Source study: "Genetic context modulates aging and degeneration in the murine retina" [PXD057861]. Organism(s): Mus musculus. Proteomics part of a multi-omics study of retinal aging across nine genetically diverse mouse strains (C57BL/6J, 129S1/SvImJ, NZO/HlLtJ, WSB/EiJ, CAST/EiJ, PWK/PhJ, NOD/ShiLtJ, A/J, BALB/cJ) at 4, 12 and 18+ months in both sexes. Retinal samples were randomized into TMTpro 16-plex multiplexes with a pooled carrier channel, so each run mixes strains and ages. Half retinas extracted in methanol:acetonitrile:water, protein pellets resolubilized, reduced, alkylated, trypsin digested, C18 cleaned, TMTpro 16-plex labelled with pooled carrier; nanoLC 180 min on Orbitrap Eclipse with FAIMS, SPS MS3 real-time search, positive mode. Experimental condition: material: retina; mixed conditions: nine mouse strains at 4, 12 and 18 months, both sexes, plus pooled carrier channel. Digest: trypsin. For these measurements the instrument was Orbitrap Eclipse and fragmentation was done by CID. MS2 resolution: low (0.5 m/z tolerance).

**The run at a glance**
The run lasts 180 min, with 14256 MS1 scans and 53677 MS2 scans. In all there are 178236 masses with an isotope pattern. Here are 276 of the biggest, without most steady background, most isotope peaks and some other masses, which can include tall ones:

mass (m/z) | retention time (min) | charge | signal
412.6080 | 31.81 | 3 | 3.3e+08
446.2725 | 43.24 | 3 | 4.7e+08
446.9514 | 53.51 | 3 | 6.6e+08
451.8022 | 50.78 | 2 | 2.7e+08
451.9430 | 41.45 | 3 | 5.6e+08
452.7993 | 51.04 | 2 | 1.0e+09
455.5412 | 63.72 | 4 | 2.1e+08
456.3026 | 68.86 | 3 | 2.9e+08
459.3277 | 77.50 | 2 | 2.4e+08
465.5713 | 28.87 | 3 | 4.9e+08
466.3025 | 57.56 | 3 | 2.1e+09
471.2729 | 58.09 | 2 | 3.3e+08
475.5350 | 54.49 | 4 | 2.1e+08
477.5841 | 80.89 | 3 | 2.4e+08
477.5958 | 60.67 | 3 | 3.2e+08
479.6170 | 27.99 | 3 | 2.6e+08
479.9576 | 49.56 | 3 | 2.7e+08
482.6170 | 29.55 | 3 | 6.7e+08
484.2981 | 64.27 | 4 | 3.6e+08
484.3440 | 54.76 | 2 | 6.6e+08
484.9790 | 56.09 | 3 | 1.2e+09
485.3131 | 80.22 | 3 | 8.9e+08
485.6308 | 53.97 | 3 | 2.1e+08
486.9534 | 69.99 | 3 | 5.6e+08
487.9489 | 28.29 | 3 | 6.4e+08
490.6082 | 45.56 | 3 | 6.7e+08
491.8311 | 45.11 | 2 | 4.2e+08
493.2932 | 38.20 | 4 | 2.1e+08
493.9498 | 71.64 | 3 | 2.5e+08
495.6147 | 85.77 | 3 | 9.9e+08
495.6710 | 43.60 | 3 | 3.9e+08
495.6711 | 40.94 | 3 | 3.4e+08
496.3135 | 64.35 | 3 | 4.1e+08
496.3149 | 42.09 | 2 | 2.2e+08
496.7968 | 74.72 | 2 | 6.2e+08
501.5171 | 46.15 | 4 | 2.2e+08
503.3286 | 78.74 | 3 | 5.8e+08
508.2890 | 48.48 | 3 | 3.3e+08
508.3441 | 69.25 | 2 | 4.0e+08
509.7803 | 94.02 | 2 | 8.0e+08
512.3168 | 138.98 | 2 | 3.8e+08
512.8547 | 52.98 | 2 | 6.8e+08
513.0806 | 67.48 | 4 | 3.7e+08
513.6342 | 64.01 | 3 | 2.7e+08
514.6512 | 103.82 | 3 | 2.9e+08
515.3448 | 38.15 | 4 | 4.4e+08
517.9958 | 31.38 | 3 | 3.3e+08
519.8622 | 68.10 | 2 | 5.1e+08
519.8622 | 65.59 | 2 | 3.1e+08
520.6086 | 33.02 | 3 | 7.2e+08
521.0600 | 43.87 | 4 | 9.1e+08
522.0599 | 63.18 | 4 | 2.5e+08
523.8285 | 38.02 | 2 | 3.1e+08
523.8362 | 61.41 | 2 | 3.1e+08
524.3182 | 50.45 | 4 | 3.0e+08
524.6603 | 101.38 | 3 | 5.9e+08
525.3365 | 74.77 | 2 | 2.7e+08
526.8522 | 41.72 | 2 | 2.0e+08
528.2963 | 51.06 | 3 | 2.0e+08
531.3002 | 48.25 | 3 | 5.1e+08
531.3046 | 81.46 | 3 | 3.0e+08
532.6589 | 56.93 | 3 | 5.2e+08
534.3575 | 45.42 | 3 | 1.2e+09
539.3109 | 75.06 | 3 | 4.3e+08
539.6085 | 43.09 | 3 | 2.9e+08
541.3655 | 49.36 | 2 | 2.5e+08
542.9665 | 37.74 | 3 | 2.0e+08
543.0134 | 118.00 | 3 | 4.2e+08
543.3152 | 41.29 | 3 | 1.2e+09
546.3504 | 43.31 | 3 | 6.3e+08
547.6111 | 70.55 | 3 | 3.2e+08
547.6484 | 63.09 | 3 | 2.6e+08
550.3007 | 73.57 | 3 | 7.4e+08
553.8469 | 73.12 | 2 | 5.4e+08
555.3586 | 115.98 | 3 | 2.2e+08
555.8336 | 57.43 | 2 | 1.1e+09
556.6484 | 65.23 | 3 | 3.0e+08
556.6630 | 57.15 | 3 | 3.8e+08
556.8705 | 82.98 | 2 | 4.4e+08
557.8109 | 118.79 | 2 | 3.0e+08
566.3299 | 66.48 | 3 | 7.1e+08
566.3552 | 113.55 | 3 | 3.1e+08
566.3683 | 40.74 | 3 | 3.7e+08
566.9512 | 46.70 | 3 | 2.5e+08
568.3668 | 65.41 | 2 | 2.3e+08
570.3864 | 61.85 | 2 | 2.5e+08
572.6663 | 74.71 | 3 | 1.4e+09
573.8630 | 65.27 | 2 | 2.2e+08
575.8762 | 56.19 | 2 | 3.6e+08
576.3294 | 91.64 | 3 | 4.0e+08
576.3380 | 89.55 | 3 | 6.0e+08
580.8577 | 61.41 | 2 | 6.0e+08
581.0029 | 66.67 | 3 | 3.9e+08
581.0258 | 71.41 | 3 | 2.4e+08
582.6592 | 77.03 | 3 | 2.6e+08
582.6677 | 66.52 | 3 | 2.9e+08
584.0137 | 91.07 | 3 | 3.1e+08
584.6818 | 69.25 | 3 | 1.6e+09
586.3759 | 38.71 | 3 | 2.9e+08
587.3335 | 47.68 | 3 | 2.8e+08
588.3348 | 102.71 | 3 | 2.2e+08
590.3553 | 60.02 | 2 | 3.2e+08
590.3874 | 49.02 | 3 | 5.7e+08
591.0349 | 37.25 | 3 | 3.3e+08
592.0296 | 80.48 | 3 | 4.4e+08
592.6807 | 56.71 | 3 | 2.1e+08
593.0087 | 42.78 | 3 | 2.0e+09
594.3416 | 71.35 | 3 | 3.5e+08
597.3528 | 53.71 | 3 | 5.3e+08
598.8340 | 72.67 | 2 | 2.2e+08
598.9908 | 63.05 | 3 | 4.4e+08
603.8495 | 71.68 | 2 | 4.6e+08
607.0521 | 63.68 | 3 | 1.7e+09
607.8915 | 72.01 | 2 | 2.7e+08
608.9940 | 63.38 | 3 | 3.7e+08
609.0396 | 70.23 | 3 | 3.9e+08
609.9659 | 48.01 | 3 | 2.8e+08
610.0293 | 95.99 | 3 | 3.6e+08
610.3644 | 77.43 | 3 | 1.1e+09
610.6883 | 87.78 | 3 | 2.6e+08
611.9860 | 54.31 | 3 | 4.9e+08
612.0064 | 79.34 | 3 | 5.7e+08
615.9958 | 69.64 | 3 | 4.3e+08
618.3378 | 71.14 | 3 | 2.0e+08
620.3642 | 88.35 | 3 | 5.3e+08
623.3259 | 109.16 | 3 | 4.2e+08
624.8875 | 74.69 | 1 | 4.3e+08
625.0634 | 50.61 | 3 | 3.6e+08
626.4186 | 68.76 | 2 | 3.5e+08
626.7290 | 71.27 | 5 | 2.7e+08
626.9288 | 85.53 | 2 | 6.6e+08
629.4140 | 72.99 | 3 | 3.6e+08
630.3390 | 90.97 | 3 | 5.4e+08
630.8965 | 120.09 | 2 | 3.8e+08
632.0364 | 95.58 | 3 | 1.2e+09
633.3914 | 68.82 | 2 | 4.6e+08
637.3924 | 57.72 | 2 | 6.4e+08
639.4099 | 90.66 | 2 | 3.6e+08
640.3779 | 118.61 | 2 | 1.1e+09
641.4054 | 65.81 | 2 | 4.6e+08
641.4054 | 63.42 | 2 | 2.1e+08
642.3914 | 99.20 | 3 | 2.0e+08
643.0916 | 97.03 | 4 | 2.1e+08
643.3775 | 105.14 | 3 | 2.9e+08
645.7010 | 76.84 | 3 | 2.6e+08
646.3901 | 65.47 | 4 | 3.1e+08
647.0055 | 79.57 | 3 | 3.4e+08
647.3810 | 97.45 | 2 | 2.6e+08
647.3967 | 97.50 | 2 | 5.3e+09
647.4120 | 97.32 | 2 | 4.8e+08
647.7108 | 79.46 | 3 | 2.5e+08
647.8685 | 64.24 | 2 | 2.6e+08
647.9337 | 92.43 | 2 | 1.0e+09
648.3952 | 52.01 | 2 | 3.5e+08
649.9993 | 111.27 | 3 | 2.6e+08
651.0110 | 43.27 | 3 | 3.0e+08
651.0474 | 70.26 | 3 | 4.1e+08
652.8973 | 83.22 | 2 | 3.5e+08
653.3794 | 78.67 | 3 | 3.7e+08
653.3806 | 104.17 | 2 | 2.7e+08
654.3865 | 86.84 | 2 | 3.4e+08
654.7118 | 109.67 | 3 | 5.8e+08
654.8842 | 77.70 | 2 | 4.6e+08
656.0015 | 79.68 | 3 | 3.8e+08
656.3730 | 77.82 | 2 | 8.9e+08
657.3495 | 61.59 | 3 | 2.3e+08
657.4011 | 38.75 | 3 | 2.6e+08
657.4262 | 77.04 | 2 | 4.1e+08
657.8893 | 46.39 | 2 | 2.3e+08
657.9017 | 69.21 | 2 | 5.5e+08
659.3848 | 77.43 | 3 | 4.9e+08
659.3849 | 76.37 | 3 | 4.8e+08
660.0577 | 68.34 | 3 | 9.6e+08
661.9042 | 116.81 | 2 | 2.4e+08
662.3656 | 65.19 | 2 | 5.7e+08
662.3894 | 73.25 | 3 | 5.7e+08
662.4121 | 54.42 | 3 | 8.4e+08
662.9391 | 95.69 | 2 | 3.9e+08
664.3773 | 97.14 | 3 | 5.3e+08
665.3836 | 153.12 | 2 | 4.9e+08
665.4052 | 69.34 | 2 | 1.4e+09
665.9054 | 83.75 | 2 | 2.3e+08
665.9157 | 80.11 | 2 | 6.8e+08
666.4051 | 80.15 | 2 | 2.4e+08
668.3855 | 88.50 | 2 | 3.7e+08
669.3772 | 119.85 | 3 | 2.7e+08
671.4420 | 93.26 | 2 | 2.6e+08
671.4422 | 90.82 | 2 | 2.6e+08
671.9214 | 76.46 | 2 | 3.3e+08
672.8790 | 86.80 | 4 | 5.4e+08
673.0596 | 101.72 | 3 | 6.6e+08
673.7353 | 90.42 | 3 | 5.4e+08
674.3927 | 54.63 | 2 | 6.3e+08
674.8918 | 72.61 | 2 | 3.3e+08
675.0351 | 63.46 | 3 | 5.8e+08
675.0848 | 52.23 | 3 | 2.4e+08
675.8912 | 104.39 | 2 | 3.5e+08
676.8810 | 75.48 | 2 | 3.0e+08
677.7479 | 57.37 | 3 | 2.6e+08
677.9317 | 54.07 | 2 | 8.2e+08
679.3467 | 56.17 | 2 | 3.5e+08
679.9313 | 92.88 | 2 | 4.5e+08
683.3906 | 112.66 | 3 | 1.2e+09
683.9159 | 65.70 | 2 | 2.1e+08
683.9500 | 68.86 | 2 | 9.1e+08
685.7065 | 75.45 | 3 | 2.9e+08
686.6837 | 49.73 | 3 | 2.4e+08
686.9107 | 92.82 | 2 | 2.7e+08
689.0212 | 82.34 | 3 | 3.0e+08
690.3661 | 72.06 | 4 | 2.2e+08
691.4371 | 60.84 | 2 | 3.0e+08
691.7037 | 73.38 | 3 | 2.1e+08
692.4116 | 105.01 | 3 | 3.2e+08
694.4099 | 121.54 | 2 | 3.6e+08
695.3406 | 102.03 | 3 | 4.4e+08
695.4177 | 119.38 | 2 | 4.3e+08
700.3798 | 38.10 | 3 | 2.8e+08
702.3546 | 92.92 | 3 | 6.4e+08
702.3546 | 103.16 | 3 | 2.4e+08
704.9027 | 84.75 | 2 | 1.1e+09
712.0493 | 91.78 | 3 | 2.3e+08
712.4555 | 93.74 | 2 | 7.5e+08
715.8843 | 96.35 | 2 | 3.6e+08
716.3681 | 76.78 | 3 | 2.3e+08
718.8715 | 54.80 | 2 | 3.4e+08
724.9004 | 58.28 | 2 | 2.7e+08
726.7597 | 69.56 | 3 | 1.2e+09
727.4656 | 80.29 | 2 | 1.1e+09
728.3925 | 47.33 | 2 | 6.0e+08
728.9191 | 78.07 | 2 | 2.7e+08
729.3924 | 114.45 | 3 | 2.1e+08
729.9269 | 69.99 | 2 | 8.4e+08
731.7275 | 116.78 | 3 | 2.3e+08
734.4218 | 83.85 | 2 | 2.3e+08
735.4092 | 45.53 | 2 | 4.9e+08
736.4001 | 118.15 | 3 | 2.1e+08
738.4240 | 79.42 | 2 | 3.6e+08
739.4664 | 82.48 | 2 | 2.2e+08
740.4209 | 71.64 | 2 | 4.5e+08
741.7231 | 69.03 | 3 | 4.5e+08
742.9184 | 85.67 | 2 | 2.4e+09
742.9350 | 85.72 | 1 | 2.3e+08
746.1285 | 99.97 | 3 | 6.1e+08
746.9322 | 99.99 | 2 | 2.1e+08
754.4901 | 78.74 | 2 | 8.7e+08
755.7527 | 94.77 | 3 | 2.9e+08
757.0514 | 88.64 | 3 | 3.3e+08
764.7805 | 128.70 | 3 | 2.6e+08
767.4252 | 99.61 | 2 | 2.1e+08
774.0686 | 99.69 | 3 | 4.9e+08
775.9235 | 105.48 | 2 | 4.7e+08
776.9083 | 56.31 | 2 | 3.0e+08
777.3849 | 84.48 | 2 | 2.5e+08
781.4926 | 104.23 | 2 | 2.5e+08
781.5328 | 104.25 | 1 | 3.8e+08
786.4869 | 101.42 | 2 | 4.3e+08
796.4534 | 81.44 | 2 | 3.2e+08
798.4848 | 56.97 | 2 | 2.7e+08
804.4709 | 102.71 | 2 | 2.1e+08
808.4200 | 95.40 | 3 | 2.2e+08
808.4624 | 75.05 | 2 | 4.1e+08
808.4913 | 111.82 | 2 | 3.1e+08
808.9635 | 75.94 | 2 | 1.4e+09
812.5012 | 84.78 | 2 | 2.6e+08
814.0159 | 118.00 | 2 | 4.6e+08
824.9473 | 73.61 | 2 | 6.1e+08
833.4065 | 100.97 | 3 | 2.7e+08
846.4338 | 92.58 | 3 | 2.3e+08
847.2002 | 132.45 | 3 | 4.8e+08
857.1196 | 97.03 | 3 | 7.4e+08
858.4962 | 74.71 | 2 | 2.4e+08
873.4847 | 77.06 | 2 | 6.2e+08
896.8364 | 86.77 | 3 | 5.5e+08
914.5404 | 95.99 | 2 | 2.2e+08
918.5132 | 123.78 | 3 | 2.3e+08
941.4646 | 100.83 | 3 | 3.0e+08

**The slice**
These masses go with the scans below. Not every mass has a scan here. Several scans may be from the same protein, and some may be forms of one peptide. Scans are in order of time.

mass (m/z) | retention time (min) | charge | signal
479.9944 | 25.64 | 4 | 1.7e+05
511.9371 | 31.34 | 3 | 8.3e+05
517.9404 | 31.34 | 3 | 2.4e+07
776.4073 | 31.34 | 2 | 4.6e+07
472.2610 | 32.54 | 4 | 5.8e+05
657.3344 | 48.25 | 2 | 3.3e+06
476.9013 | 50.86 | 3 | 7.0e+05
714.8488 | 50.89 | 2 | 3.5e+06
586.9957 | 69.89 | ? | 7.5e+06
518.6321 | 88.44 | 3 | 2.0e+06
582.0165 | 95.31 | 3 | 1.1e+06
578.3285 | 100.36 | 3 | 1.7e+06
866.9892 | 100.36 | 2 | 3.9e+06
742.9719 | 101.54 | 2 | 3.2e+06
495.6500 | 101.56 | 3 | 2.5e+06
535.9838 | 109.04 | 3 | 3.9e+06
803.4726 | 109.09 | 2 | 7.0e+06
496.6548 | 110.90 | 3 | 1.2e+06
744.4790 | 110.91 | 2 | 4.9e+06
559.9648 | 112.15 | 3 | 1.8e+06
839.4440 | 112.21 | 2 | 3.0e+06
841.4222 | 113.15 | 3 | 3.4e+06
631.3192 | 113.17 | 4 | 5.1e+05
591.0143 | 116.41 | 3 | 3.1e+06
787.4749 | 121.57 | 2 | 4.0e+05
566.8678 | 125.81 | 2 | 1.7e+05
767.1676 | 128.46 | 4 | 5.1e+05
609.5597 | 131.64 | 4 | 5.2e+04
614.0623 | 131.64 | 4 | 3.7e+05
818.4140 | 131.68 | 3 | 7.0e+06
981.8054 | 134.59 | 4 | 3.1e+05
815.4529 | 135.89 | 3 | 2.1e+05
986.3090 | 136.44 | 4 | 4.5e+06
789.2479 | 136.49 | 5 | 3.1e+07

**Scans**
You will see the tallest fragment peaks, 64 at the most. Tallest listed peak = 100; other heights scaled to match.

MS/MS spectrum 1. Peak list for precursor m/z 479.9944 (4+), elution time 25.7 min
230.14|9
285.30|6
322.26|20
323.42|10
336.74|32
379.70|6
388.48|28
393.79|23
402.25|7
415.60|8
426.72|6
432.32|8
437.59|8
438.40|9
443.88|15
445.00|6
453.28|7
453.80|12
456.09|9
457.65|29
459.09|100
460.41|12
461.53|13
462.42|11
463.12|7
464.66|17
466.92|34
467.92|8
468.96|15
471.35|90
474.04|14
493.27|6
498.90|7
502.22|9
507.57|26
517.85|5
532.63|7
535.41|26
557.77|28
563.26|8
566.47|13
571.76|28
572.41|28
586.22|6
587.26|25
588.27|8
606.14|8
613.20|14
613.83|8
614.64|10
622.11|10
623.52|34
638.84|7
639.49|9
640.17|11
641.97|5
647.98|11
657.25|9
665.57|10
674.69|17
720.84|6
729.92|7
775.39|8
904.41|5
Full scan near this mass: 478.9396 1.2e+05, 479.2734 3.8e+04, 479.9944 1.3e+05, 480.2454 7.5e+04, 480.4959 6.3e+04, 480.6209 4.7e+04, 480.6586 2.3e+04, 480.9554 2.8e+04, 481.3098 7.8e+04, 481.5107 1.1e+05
Interpretation: [TMTpro]-TEHNQVETSQHFR
P(correct): 99%
Explained peaks: 322.26: y2, 336.74: b3++, 388.48: y6++, 393.79: b4++, 459.09: y3, 502.22: y8++, 507.57: b6++, 535.41: b2, 566.47: y9++, 571.76: b7++, 587.26: y4, 588.27: y4 isotope, 623.52: y10++, 729.92: b10++, 775.39: y6, 904.41: y7

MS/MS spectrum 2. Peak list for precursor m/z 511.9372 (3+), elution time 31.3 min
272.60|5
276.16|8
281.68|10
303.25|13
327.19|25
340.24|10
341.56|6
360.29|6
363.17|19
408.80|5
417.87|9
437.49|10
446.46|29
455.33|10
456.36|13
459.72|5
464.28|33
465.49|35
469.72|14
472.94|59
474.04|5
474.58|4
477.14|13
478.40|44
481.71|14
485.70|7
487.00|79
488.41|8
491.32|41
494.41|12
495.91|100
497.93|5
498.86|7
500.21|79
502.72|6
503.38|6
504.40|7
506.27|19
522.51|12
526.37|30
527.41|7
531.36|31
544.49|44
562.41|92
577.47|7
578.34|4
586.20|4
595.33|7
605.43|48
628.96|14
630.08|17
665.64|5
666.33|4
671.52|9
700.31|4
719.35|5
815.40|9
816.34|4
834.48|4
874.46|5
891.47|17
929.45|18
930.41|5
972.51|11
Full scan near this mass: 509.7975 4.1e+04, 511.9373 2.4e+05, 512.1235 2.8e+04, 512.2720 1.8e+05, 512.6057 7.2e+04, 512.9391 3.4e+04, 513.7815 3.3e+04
Interpretation: none found

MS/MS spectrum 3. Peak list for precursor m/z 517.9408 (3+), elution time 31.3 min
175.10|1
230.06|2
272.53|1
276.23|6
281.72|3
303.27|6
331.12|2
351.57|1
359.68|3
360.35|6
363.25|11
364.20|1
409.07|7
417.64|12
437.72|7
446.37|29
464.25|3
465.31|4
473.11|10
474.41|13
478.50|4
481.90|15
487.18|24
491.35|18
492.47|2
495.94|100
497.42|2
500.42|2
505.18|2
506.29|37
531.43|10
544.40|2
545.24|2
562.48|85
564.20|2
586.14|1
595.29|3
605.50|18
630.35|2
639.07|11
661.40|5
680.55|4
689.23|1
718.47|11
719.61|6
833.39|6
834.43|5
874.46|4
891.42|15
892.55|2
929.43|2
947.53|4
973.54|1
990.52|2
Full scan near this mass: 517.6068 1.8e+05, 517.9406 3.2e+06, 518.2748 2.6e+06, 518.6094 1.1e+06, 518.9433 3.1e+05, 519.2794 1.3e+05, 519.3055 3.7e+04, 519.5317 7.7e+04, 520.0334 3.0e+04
Interpretation: [TMTpro]-SNVNDGVAQSTR
P(correct): 99%
Explained peaks: 276.23: y2, 281.72: y5++, 359.68: y7++, 363.25: y3, 364.20: y3 isotope, 417.64: y8++, 446.37: b6++, 465.31: y9-H2O++, 474.41: y9++, 491.35: y4, 492.47: y4 isotope, 495.94: b7++, 506.29: b2, 531.43: b8++, 544.40: y5-H2O, 562.48: y5, 595.29: b9++, 605.50: b3, 639.07: b10++, 661.40: y6, 680.55: b11-H2O++, 718.47: y7, 833.39: y8, 874.46: b6-NH3, 891.42: b6, 892.55: b6 isotope, 947.53: y9, 990.52: b7

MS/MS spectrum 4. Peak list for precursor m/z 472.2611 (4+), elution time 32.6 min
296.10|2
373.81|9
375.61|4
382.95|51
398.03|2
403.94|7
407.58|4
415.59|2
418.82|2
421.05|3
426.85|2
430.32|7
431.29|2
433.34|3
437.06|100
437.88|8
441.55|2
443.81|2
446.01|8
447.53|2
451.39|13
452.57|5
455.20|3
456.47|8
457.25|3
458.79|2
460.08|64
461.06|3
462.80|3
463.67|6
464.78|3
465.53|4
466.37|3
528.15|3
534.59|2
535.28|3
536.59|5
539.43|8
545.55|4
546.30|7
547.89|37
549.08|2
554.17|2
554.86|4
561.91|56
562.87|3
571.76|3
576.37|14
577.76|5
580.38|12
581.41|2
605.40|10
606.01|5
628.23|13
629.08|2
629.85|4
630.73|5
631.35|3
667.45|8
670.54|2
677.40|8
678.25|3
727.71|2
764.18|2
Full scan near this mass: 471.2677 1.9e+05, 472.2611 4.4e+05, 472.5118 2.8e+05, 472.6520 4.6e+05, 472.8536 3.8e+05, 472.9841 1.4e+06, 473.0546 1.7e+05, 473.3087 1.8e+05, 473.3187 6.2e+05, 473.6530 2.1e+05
Interpretation: [TMTpro]-QLMHNGHPSEK[TMTpro]
P(correct): 99%
Explained peaks: 382.95: y4++, 451.39: y1 or y5++, 546.30: b2, 561.91: b7++, 580.38: y2, 581.41: y2 isotope, 605.40: y8++, 667.45: y3, 677.40: b3, 678.25: b3 isotope

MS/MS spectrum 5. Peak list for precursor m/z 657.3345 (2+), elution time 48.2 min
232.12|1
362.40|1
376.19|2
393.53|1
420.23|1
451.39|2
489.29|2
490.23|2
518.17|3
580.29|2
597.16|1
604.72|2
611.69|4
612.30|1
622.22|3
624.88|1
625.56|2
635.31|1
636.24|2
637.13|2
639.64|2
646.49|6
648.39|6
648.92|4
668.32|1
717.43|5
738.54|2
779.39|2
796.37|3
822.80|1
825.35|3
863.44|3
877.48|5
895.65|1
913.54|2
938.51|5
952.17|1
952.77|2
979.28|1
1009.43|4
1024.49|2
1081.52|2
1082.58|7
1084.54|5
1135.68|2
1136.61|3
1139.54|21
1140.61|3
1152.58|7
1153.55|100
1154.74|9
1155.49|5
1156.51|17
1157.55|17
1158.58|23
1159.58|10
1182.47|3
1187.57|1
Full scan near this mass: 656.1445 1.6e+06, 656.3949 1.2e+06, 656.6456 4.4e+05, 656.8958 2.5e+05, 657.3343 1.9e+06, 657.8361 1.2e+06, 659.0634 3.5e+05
Interpretation: [TMTpro]-GGVQAC[Carbamidomethyl]FDR
P(correct): 99%
Explained peaks: 580.29: y4-NH3, 646.49: b4, 648.39: parent-H2O++, 717.43: b5, 796.37: y6, 1024.49: b7, 1139.54: b8, 1140.61: b8 isotope

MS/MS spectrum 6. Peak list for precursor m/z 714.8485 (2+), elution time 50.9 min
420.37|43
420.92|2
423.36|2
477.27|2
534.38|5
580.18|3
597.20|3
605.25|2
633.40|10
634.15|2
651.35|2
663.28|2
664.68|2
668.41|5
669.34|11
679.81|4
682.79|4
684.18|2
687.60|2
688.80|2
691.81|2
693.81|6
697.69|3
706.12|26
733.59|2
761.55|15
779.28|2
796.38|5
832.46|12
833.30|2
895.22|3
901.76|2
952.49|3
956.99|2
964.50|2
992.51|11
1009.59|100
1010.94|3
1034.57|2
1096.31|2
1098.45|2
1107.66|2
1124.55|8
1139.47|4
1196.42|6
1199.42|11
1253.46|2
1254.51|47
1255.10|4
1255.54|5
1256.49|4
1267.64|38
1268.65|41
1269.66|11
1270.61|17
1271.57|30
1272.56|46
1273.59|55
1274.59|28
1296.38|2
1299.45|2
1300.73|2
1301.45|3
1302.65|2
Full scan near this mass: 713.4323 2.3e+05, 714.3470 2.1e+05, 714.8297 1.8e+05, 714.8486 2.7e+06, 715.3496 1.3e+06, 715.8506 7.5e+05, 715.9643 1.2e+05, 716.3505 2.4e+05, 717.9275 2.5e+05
Compared with scan 5, the neutral mass is about 115.03 Da heavier. The peaks in common include that scan's y6. Shifted by that mass: that scan's b4 to 761.55 (b5 here), b5 to 832.46 (b6 here), b7 to 1139.47 (b8 here), b8 to 1254.51 (b9 here).
Interpretation: [TMTpro]-DGGVQAC[Carbamidomethyl]FDR
P(correct): 99%
Explained peaks: 420.37: b1, 477.27: b2, 534.38: b3, 580.18: y4-NH3, 597.20: y4, 633.40: b4, 668.41: y5, 706.12: parent-H2O++, 761.55: b5, 796.38: y6, 832.46: b6, 833.30: b6 isotope, 952.49: y8, 992.51: b7, 1009.59: y9, 1139.47: b8, 1254.51: b9

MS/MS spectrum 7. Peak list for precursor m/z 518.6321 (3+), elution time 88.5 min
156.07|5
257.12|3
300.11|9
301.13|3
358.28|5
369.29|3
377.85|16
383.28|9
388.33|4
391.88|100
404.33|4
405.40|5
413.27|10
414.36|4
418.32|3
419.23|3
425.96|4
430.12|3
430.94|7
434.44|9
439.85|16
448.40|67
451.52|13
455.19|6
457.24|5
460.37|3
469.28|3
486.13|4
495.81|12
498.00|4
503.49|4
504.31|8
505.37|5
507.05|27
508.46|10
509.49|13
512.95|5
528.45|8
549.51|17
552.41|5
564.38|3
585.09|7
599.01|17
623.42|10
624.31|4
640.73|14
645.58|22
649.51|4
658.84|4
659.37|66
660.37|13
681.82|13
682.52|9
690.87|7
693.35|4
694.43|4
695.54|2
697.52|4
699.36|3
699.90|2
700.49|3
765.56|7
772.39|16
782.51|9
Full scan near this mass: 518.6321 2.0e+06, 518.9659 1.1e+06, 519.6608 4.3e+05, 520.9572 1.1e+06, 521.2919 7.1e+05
Interpretation: [TMTpro]-ILNHIMAVTTH
P(correct): 99%
Explained peaks: 156.07: y1, 257.12: y2, 358.28: y3, 377.85: y7-H2O++, 391.88: b4++, 418.32: b1, 448.40: b5++, 457.24: y4, 528.45: y5, 549.51: b7++, 599.01: b8++, 645.58: b3, 649.51: b9++, 659.37: y6, 660.37: y6 isotope, 772.39: y7, 782.51: b4

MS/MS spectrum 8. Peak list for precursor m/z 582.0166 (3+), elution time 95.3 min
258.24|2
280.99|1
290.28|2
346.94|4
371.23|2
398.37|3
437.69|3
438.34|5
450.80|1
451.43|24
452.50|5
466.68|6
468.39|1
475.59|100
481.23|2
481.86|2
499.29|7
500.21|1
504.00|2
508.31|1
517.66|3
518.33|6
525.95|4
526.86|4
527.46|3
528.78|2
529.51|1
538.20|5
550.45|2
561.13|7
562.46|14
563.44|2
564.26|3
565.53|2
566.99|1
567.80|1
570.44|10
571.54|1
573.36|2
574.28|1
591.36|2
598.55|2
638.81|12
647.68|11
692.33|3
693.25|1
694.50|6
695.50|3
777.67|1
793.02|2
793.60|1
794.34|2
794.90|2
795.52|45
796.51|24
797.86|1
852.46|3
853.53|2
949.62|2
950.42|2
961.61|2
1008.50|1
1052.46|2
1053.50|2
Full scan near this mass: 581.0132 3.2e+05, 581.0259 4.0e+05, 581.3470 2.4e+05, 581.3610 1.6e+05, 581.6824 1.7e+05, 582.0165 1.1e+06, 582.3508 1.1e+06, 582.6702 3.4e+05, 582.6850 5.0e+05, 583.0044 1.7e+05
Interpretation: [TMTpro]-YLLTPC[Carbamidomethyl]LQK[TMTpro]
P(correct): 99%
Explained peaks: 346.94: y3++, 398.37: b4++, 451.43: y1, 452.50: y1 isotope, 475.59: y5++, 525.95: y6++, 526.86: b6++, 562.46: y2-NH3, 638.81: y8++ or b8-H2O++, 647.68: b8++, 692.33: y3, 693.25: y3 isotope, 694.50: b3, 695.50: b3 isotope, 795.52: b4, 796.51: b4 isotope, 852.46: y4, 853.53: y4 isotope, 1052.46: b6, 1053.50: b6 isotope

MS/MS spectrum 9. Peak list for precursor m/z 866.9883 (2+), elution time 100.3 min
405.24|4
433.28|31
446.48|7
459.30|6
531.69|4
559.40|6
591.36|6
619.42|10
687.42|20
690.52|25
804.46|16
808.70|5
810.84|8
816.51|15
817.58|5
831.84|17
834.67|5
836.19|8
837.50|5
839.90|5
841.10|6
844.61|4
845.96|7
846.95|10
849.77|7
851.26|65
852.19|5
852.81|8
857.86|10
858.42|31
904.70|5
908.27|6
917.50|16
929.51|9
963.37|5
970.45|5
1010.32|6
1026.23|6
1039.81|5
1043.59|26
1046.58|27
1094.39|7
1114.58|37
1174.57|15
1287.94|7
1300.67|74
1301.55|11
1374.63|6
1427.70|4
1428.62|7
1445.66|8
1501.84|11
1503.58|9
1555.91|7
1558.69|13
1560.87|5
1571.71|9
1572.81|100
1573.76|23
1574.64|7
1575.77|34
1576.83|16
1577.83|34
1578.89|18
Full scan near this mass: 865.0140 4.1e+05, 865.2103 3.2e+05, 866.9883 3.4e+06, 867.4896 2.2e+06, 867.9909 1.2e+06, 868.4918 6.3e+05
Interpretation: [TMTpro]-QWANLEQLSAIR
P(correct): 99%
Explained peaks: 405.24: a1, 433.28: b1, 559.40: y5, 591.36: a2, 619.42: b2, 687.42: y6, 690.52: b3, 804.46: b4, 816.51: y7, 817.58: y7 isotope, 858.42: parent-H2O++, 917.50: b5, 929.51: y8, 1043.59: y9, 1046.58: b6, 1114.58: y10, 1174.57: b7, 1300.67: y11, 1301.55: y11 isotope, 1374.63: b9, 1427.70: b10-H2O, 1445.66: b10

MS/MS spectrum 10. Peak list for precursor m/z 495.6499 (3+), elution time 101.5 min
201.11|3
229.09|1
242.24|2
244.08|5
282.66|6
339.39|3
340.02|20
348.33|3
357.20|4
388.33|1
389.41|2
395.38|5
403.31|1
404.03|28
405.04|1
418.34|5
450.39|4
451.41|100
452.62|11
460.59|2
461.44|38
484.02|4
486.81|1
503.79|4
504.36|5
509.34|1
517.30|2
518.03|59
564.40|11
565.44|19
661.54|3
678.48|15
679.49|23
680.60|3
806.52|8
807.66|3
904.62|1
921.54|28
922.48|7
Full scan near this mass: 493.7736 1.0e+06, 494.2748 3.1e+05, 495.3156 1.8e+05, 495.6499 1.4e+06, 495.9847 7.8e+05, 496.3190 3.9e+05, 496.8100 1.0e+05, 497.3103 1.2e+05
Interpretation: [TMTpro]-IFLQDIK[TMTpro]
P(correct): 90%
Explained peaks: 282.66: y2++, 340.02: b3++ or y3++, 404.03: b4++, 418.34: b1, 451.41: y1, 461.44: b5++, 518.03: b6++, 564.40: y2, 565.44: b2, 678.48: b3, 679.49: y3, 680.60: y3 isotope, 806.52: b4, 921.54: b5, 922.48: b5 isotope

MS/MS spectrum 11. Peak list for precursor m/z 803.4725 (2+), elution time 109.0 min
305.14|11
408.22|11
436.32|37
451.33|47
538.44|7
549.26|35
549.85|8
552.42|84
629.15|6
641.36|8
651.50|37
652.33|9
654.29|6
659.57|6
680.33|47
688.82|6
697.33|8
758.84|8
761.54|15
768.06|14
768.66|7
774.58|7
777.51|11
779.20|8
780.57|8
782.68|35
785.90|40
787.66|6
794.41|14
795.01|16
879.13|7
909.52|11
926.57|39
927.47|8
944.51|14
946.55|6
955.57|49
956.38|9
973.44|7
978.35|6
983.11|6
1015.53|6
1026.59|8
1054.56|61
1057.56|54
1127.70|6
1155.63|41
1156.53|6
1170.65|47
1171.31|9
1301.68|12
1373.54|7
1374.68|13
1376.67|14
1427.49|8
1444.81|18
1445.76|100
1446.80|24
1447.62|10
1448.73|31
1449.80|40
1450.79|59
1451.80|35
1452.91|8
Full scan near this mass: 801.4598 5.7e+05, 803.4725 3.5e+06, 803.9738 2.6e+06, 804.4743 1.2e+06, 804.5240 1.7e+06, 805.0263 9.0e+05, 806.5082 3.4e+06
Interpretation: [TMTpro]-MLMQFVTK[TMTpro]
P(correct): 99%
Explained peaks: 408.22: a1, 436.32: b1, 451.33: y1, 549.26: b2, 552.42: y2, 651.50: y3, 680.33: b3, 780.57: y4-H2O, 794.41: parent-H2O++, 909.52: y5-NH3, 926.57: y5, 955.57: b5, 956.38: b5 isotope, 1026.59: a6, 1054.56: b6, 1057.56: y6, 1127.70: a7, 1155.63: b7, 1156.53: b7 isotope, 1170.65: y7

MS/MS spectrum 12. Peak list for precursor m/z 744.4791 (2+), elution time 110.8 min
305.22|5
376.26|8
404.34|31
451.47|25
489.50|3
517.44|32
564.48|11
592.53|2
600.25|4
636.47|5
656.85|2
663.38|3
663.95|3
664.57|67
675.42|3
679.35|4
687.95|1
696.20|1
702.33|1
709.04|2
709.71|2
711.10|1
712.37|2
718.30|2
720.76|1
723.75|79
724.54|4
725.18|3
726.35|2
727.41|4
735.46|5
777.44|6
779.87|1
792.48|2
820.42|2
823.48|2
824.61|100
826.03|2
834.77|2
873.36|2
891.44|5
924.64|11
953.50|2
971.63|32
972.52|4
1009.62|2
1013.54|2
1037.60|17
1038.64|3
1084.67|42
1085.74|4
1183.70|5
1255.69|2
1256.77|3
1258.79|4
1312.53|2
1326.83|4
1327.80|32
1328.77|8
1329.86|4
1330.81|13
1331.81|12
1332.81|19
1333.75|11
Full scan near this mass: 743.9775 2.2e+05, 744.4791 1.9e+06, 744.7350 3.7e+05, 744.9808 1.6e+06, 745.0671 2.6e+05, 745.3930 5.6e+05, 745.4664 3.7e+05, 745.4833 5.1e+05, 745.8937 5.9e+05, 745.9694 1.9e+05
Interpretation: [TMTpro]-VLFPYIK[TMTpro]
P(correct): 99%
Explained peaks: 376.26: a1, 404.34: b1, 451.47: y1, 489.50: a2, 517.44: b2, 564.48: y2, 636.47: a3, 664.57: b3, 727.41: y3, 824.61: y4, 924.64: b5, 971.63: y5, 972.52: y5 isotope, 1037.60: b6, 1038.64: b6 isotope, 1084.67: y6, 1085.74: y6 isotope

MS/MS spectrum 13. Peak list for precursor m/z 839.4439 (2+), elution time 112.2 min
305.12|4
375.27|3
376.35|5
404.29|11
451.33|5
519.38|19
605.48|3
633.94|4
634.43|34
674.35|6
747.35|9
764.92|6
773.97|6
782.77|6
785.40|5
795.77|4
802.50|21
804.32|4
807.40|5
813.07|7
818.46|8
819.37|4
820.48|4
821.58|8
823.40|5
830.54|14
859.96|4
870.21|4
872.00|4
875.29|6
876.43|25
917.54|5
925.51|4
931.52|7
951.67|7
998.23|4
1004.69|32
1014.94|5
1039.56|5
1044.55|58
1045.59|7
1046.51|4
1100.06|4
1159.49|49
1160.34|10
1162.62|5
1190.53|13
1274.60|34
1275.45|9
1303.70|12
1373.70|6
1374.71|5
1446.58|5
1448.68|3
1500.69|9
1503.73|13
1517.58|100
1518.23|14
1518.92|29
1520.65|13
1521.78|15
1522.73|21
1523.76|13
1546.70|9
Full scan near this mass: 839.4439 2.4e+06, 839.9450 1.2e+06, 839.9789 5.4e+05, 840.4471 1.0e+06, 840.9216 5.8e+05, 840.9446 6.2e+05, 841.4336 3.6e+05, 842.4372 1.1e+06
Interpretation: [TMTpro]-VDDLEQWIAER
P(correct): 99%
Explained peaks: 375.27: y3, 376.35: a1, 404.29: b1, 519.38: b2, 634.43: b3, 674.35: y5, 747.35: b4, 785.40: y6-NH3, 802.50: y6, 830.54: parent-H2O++, 876.43: b5, 931.52: y7, 1004.69: b6, 1044.55: y8, 1045.59: y8 isotope, 1159.49: y9, 1160.34: y9 isotope, 1162.62: a7, 1190.53: b7, 1274.60: y10, 1275.45: y10 isotope, 1303.70: b8, 1503.73: b10

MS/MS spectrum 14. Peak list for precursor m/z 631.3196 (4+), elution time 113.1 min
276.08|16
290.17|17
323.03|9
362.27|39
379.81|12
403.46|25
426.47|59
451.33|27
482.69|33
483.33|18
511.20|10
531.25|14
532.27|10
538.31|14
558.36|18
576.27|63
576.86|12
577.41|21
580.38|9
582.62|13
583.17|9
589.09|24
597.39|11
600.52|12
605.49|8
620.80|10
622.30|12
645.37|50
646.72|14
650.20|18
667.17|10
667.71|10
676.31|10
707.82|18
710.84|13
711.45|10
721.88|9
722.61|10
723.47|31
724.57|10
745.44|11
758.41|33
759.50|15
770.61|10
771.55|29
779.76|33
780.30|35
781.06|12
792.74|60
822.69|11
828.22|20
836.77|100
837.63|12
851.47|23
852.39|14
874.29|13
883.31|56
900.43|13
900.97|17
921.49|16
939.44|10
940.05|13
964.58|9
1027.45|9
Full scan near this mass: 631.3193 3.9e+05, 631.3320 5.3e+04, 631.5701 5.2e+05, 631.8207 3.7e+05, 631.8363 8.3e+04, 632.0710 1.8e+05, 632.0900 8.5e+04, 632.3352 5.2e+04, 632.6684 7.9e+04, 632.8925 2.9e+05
Interpretation: [TMTpro]-AAEFQLNDSASYYLNQLDR
P(correct): 99%
Explained peaks: 290.17: y2, 531.25: y4, 558.36: b3-H2O, 576.27: b3, 622.30: y10++, 645.37: y5, 676.31: b10++, 723.47: b4, 724.57: b4 isotope, 758.41: y6, 759.50: y6 isotope, 780.30: y13++, 836.77: y14++, 851.47: b5, 852.39: b5 isotope, 883.31: b13++, 900.43: y15++, 921.49: y7, 939.44: b14++, 964.58: b6

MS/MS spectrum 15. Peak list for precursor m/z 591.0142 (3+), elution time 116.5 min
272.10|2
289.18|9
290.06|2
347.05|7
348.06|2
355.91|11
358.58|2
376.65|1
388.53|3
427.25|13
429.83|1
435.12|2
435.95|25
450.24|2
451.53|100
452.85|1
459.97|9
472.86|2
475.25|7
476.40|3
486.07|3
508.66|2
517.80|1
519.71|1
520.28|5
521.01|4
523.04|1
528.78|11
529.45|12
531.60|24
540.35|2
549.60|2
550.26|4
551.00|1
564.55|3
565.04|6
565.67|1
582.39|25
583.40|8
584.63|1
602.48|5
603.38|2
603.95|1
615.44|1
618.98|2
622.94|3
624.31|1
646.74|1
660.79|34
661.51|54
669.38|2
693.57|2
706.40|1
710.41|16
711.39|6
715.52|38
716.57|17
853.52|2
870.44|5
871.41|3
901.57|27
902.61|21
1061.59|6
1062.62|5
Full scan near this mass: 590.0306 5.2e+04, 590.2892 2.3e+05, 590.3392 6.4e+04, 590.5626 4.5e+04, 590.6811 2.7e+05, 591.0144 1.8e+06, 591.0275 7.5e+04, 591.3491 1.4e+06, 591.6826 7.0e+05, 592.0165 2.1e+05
Interpretation: [TMTpro]-ALLLWC[Carbamidomethyl]QMK[TMTpro]
P(correct): 99%
Explained peaks: 355.91: y3++, 435.95: y4++, 451.53: b5++, 528.78: y5++, 531.60: b6++, 582.39: y2, 583.40: y2 isotope, 602.48: b3, 603.38: b3 isotope, 660.79: b8++, 710.41: y3, 711.39: y3 isotope, 715.52: b4, 716.57: b4 isotope, 853.52: y4-NH3, 870.44: y4, 871.41: y4 isotope, 901.57: b5, 1061.59: b6, 1062.62: b6 isotope

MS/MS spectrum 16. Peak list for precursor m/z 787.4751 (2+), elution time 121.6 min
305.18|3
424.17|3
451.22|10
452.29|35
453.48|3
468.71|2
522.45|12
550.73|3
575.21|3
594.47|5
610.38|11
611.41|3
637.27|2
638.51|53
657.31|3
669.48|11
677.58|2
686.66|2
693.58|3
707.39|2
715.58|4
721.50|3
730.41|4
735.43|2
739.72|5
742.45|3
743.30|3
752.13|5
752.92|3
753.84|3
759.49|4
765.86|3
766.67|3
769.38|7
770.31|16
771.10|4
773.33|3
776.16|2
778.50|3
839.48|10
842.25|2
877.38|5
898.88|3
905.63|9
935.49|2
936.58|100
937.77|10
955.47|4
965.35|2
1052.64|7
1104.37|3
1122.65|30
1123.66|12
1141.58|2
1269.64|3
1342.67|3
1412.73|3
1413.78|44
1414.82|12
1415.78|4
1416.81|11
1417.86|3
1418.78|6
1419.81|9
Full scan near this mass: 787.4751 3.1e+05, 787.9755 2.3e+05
Interpretation: [TMTpro]-FWPGLFAK[TMTpro]
P(correct): 99%
Explained peaks: 451.22: y1, 452.29: b1, 453.48: b1 isotope, 522.45: y2, 610.38: a2, 638.51: b2, 669.48: y3, 707.39: a3, 735.43: b3, 778.50: parent-H2O++, 839.48: y5, 905.63: b5, 936.58: y6, 937.77: y6 isotope, 1052.64: b6, 1122.65: y7, 1123.66: b7

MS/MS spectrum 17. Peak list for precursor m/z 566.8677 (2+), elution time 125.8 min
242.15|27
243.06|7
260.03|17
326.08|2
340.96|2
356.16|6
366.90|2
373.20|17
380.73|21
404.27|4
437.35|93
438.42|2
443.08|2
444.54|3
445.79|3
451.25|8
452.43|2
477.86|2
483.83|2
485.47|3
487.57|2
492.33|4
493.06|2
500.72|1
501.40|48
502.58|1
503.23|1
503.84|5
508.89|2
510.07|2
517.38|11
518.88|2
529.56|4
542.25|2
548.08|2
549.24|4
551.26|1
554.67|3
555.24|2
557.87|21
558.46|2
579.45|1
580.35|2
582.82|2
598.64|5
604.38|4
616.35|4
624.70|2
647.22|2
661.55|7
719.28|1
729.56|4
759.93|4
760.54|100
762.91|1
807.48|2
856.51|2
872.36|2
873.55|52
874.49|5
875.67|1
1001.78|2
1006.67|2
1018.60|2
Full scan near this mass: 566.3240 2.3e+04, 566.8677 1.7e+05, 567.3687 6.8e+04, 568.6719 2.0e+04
Interpretation: [TMTpro]-VISGVLQL
P(correct): 99%
Explained peaks: 242.15: y2-H2O, 260.03: y2, 356.16: y3-NH3, 373.20: y3, 404.27: b1, 517.38: b2, 557.87: parent-H2O++, 604.38: b3, 616.35: y6, 661.55: b4, 729.56: y7, 760.54: b5, 873.55: b6, 874.49: b6 isotope

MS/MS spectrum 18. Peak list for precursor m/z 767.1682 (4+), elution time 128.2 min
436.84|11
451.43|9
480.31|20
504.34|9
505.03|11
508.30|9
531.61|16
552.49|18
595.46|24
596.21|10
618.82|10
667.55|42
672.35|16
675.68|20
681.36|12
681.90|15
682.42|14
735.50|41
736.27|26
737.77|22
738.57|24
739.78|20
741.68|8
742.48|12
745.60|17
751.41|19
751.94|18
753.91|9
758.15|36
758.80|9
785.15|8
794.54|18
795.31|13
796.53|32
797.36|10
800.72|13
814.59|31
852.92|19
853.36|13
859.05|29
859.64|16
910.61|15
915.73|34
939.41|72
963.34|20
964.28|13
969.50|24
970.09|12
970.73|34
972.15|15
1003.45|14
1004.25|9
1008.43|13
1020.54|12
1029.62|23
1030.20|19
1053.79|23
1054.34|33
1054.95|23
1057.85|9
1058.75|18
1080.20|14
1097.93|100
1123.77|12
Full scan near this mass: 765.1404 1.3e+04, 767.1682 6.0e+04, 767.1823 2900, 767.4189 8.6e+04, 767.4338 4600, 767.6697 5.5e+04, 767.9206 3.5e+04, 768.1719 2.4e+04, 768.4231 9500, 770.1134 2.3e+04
Interpretation: [TMTpro]-LLFGHSTEGDILELIDGHFDTK[TMTpro]
P(correct): 99%
Explained peaks: 436.84: b5++, 451.43: y1, 531.61: b2 or y11+++, 552.49: y2, 595.46: b8++, 667.55: y3, 735.50: b4, 794.54: b12++, 796.53: y11++, 814.59: y4, 853.36: y12++, 859.05: b13++, 910.61: y13++, 915.73: b14++, 939.41: y14++, 972.15: b15++, 1029.62: b16++, 1054.34: y16++, 1097.93: y17++, 1123.77: y7

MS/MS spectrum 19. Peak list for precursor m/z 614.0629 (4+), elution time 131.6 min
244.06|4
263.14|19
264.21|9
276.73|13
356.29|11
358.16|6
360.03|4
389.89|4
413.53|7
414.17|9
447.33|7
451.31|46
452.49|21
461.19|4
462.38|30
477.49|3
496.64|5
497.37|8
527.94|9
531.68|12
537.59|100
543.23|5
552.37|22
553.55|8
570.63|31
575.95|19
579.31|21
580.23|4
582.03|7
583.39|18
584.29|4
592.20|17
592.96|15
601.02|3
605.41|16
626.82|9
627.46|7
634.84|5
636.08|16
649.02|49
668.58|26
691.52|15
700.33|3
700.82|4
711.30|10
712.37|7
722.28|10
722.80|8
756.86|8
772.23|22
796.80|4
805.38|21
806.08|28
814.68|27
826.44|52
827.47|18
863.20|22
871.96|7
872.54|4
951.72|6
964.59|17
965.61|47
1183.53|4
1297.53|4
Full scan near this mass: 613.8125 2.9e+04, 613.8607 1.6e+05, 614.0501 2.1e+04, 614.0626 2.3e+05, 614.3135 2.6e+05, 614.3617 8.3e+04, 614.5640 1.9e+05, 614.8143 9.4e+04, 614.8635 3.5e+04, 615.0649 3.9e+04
Interpretation: [TMTpro]-FMQDPMEIFVDDETK[TMTpro]
P(correct): 99%
Explained peaks: 276.73: y2++, 356.29: b3++, 451.31: y1, 462.38: b5++, 527.94: b6++, 552.37: y2, 553.55: y2 isotope, 579.31: y7++, 583.39: b2, 584.29: b2 isotope, 592.20: b7++, 626.82: y8-H2O++, 636.08: y8++, 649.02: b8++, 691.52: y9-H2O++, 700.33: y9++, 711.30: b3, 722.28: b9++, 756.86: y10-H2O++, 772.23: b10++, 814.68: y11++, 826.44: b4, 827.47: b4 isotope, 871.96: y12++, 1183.53: b7

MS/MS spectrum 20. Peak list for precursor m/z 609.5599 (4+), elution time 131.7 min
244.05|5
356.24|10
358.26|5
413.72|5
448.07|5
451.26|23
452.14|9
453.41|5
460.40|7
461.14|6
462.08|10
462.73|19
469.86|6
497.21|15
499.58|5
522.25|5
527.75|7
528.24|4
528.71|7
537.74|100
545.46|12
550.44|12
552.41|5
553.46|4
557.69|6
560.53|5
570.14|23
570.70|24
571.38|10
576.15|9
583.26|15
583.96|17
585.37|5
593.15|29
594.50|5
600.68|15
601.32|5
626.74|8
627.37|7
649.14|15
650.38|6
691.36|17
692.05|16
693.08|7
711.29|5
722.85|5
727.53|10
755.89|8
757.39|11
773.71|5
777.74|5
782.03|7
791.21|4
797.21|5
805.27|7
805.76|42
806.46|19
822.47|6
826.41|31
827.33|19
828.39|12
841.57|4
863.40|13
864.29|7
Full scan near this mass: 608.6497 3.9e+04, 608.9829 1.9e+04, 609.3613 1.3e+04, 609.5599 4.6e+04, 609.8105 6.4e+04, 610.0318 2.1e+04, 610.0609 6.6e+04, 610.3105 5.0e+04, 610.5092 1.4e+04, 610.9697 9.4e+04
Interpretation: [TMTpro]-FMQDPMEIFVDD[Dehydrated]ETK[TMTpro]
P(correct): 35%
Could also be: [TMTpro]-FMQDPMEIFVD[Dehydrated]DETK[TMTpro] (prob. 35%); [TMTpro]-FMQDPMEIFVDDE[Dehydrated]TK[TMTpro] (prob. 15%); none of these (prob. 15%)
The doubt is over which residue is modified.
Explained peaks (best match): 451.26: y1, 552.41: y2, 570.70: y7++, 583.26: b2, 649.14: b8++, 691.36: y9++, 711.29: b3, 805.76: y11++, 826.41: b4, 827.33: b4 isotope, 863.40: y12++

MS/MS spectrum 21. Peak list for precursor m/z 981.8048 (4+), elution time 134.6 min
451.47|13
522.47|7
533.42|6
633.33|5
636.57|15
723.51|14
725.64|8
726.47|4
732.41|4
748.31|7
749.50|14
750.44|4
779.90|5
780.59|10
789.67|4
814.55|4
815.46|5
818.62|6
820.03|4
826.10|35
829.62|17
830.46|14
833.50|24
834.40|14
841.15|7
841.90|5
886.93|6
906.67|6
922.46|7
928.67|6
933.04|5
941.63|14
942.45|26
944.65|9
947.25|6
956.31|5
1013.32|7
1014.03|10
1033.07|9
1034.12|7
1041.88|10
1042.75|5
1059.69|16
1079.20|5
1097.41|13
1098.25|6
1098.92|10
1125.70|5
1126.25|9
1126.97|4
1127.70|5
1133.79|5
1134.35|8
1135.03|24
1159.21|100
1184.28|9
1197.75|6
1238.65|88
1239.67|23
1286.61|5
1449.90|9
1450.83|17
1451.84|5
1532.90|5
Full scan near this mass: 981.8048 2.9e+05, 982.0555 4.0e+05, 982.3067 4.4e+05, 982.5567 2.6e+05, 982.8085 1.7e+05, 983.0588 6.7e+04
Interpretation: [TMTpro]-ELASQPD[Dehydrated]VDGFLVGGASLK[TMTpro]PEFVDIINAK[TMTpro]
P(correct): 20%
Could also be: [TMTpro]-ELASQPDVD[Dehydrated]GFLVGGASLK[TMTpro]PEFVDIINAK[TMTpro] (prob. 15%); none of these (prob. 65%)
The doubt is over which residue is modified.
Explained peaks (best match): 451.47: y1, 522.47: y2, 636.57: y3, 723.51: b11++, 725.64: y10++, 732.41: y4-NH3, 749.50: y4, 750.44: y4 isotope, 815.46: b5-H2O, 829.62: b13++, 833.50: b5, 834.40: b5 isotope, 941.63: y11++, 1041.88: y13++, 1059.69: y7-NH3, 1134.35: y16++, 1238.65: b19++, 1449.90: y10

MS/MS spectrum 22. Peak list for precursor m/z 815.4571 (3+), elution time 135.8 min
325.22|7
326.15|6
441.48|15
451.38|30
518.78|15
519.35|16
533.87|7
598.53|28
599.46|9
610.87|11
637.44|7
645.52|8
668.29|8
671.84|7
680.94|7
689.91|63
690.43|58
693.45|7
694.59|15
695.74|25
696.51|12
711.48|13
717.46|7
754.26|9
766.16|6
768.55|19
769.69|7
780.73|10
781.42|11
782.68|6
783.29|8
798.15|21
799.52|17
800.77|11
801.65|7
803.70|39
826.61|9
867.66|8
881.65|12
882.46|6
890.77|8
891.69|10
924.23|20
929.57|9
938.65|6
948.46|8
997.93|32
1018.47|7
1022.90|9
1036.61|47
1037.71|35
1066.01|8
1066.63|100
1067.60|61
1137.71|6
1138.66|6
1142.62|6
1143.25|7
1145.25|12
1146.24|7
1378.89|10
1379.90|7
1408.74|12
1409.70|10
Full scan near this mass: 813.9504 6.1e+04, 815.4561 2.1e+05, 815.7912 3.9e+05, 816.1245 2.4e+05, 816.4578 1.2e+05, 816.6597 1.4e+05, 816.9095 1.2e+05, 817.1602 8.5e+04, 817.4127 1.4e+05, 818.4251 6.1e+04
Interpretation: [TMTpro]-FANMLGQPGSTPLDLFK[TMTpro]
P(correct): 99%
Explained peaks: 441.48: b5++, 451.38: y1, 518.78: y6++, 598.53: y2, 599.46: y2 isotope, 610.87: b9++, 637.44: b3, 645.52: b10-H2O++, 680.94: y10-H2O++, 689.91: y10++, 693.45: y3-H2O, 694.59: y3-NH3, 711.48: y3, 754.26: y11++, 768.55: b4, 769.69: b4 isotope, 782.68: y12++, 826.61: y4, 867.66: b14++, 881.65: b5, 882.46: b5 isotope, 924.23: b15++, 938.65: b6, 997.93: b16++, 1036.61: y6, 1037.71: y6 isotope, 1066.63: b7, 1067.60: b7 isotope, 1137.71: y7, 1378.89: y10, 1379.90: y10 isotope, 1408.74: b11, 1409.70: b11 isotope

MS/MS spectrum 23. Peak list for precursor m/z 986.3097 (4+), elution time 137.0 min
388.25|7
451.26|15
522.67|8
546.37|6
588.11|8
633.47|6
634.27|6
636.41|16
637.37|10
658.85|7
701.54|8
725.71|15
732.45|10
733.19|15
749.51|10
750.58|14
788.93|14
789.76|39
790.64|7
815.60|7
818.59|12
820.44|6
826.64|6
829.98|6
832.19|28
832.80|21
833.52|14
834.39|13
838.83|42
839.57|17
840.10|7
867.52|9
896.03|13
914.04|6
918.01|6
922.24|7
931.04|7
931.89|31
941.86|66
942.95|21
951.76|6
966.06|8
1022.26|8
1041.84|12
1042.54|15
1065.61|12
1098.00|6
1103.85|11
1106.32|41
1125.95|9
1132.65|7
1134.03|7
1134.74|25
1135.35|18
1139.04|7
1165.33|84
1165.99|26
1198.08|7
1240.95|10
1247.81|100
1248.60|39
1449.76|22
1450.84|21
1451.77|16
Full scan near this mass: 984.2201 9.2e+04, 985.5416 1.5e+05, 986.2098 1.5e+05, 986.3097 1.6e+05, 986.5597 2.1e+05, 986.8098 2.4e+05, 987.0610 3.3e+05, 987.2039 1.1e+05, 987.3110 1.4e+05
Interpretation: [TMTpro]-ELASQPDVDGFLVGGASLK[TMTpro]PEFVDIINAK[TMTpro]
P(correct): 90%
Explained peaks: 451.26: y1, 636.41: y3, 725.71: y10++, 732.45: y4-NH3 or b11++, 749.51: y4, 789.76: y17+++, 833.52: b5, 931.04: b16++, 941.86: y11++, 1041.84: y13++, 1132.65: y27+++, 1134.03: y16++, 1449.76: y10, 1450.84: y10 isotope

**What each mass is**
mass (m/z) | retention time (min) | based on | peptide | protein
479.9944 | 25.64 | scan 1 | [TMTpro]-TEHNQVETSQHFR | a variant or close relative of Tmpo
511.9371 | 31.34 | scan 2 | unknown | -
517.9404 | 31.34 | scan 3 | [TMTpro]-SNVNDGVAQSTR | Tpi1
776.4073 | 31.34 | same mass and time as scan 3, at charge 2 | [TMTpro]-SNVNDGVAQSTR | Tpi1
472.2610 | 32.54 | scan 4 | [TMTpro]-QLMHNGHPSEK[TMTpro] | Sptbn1
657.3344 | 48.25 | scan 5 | [TMTpro]-GGVQAC[Carbamidomethyl]FDR | Gnat2
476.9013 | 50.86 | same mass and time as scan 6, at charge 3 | [TMTpro]-DGGVQAC[Carbamidomethyl]FDR | Gnat2
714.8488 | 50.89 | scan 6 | [TMTpro]-DGGVQAC[Carbamidomethyl]FDR | Gnat2
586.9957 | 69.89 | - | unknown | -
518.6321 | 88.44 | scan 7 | [TMTpro]-ILNHIMAVTTH | Ndufs2
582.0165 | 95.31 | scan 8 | [TMTpro]-YLLTPC[Carbamidomethyl]LQK[TMTpro] | Psmg2
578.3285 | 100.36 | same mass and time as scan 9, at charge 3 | [TMTpro]-QWANLEQLSAIR | Sptbn1
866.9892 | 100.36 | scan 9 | [TMTpro]-QWANLEQLSAIR | Sptbn1
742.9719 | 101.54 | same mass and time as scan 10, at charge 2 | [TMTpro]-IFLQDIK[TMTpro] | Fth1
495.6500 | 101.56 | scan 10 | [TMTpro]-IFLQDIK[TMTpro] | Fth1
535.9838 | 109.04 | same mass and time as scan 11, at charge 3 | [TMTpro]-MLMQFVTK[TMTpro] | Dnm1
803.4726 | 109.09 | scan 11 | [TMTpro]-MLMQFVTK[TMTpro] | Dnm1
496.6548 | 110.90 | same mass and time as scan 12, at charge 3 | [TMTpro]-VLFPYIK[TMTpro] | Enoph1
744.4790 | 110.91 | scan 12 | [TMTpro]-VLFPYIK[TMTpro] | Enoph1
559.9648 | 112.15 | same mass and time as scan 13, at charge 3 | [TMTpro]-VDDLEQWIAER | Sptbn1
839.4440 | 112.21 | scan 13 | [TMTpro]-VDDLEQWIAER | Sptbn1
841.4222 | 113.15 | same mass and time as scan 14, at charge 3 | [TMTpro]-AAEFQLNDSASYYLNQLDR | Gnat2
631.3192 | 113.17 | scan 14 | [TMTpro]-AAEFQLNDSASYYLNQLDR | Gnat2
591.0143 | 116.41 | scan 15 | [TMTpro]-ALLLWC[Carbamidomethyl]QMK[TMTpro] | Sptbn1 (or a close relative)
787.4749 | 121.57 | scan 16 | [TMTpro]-FWPGLFAK[TMTpro] | Rplp1
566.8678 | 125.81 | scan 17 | [TMTpro]-VISGVLQL | Myh9
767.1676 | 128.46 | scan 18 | [TMTpro]-LLFGHSTEGDILELIDGHFDTK[TMTpro] | Enoph1
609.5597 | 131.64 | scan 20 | [TMTpro]-FMQDPMEIFVDD[Dehydrated]ETK[TMTpro] (site uncertain) | Ddx39b
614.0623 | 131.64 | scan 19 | [TMTpro]-FMQDPMEIFVDDETK[TMTpro] | Ddx39b
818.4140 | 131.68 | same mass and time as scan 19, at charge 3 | [TMTpro]-FMQDPMEIFVDDETK[TMTpro] | Ddx39b
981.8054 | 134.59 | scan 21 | [TMTpro]-ELASQPD[Dehydrated]VDGFLVGGASLK[TMTpro]PEFVDIINAK[TMTpro] (only a guess) | Tpi1, if the peptide is right
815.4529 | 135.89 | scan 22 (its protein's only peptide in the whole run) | [TMTpro]-FANMLGQPGSTPLDLFK[TMTpro] | Prpf40b (rests on one peptide)
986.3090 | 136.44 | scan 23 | [TMTpro]-ELASQPDVDGFLVGGASLK[TMTpro]PEFVDIINAK[TMTpro] | Tpi1
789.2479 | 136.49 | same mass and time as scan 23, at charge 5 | [TMTpro]-ELASQPDVDGFLVGGASLK[TMTpro]PEFVDIINAK[TMTpro] | Tpi1

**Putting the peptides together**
- Scans 3 and 23: 2 peptides of Triosephosphate isomerase (Tpi1, P17751). These scans cover residues 195-206 and 220-248 of its 249 residues. Scan 21 may belong here too.
- Scans 4, 9, 13 and 15: 4 peptides of Spectrin beta chain, non-erythrocytic 1 (Sptbn1, Q62261). These scans cover residues 178-186, 725-736, 914-924 and 1707-1717 of its 2363 residues. 1 of the peptides could also come from a close relative.
- Scans 5, 6 and 14: 3 peptides of Guanine nucleotide-binding protein G(t) subunit alpha-2 (Gnat2, P50149). These scans cover residues 133-161 of its 354 residues.
- Scans 12 and 18: 2 peptides of Enolase-phosphatase E1 (Enoph1, Q8BGB7). These scans cover residues 30-36 and 159-180 of its 257 residues.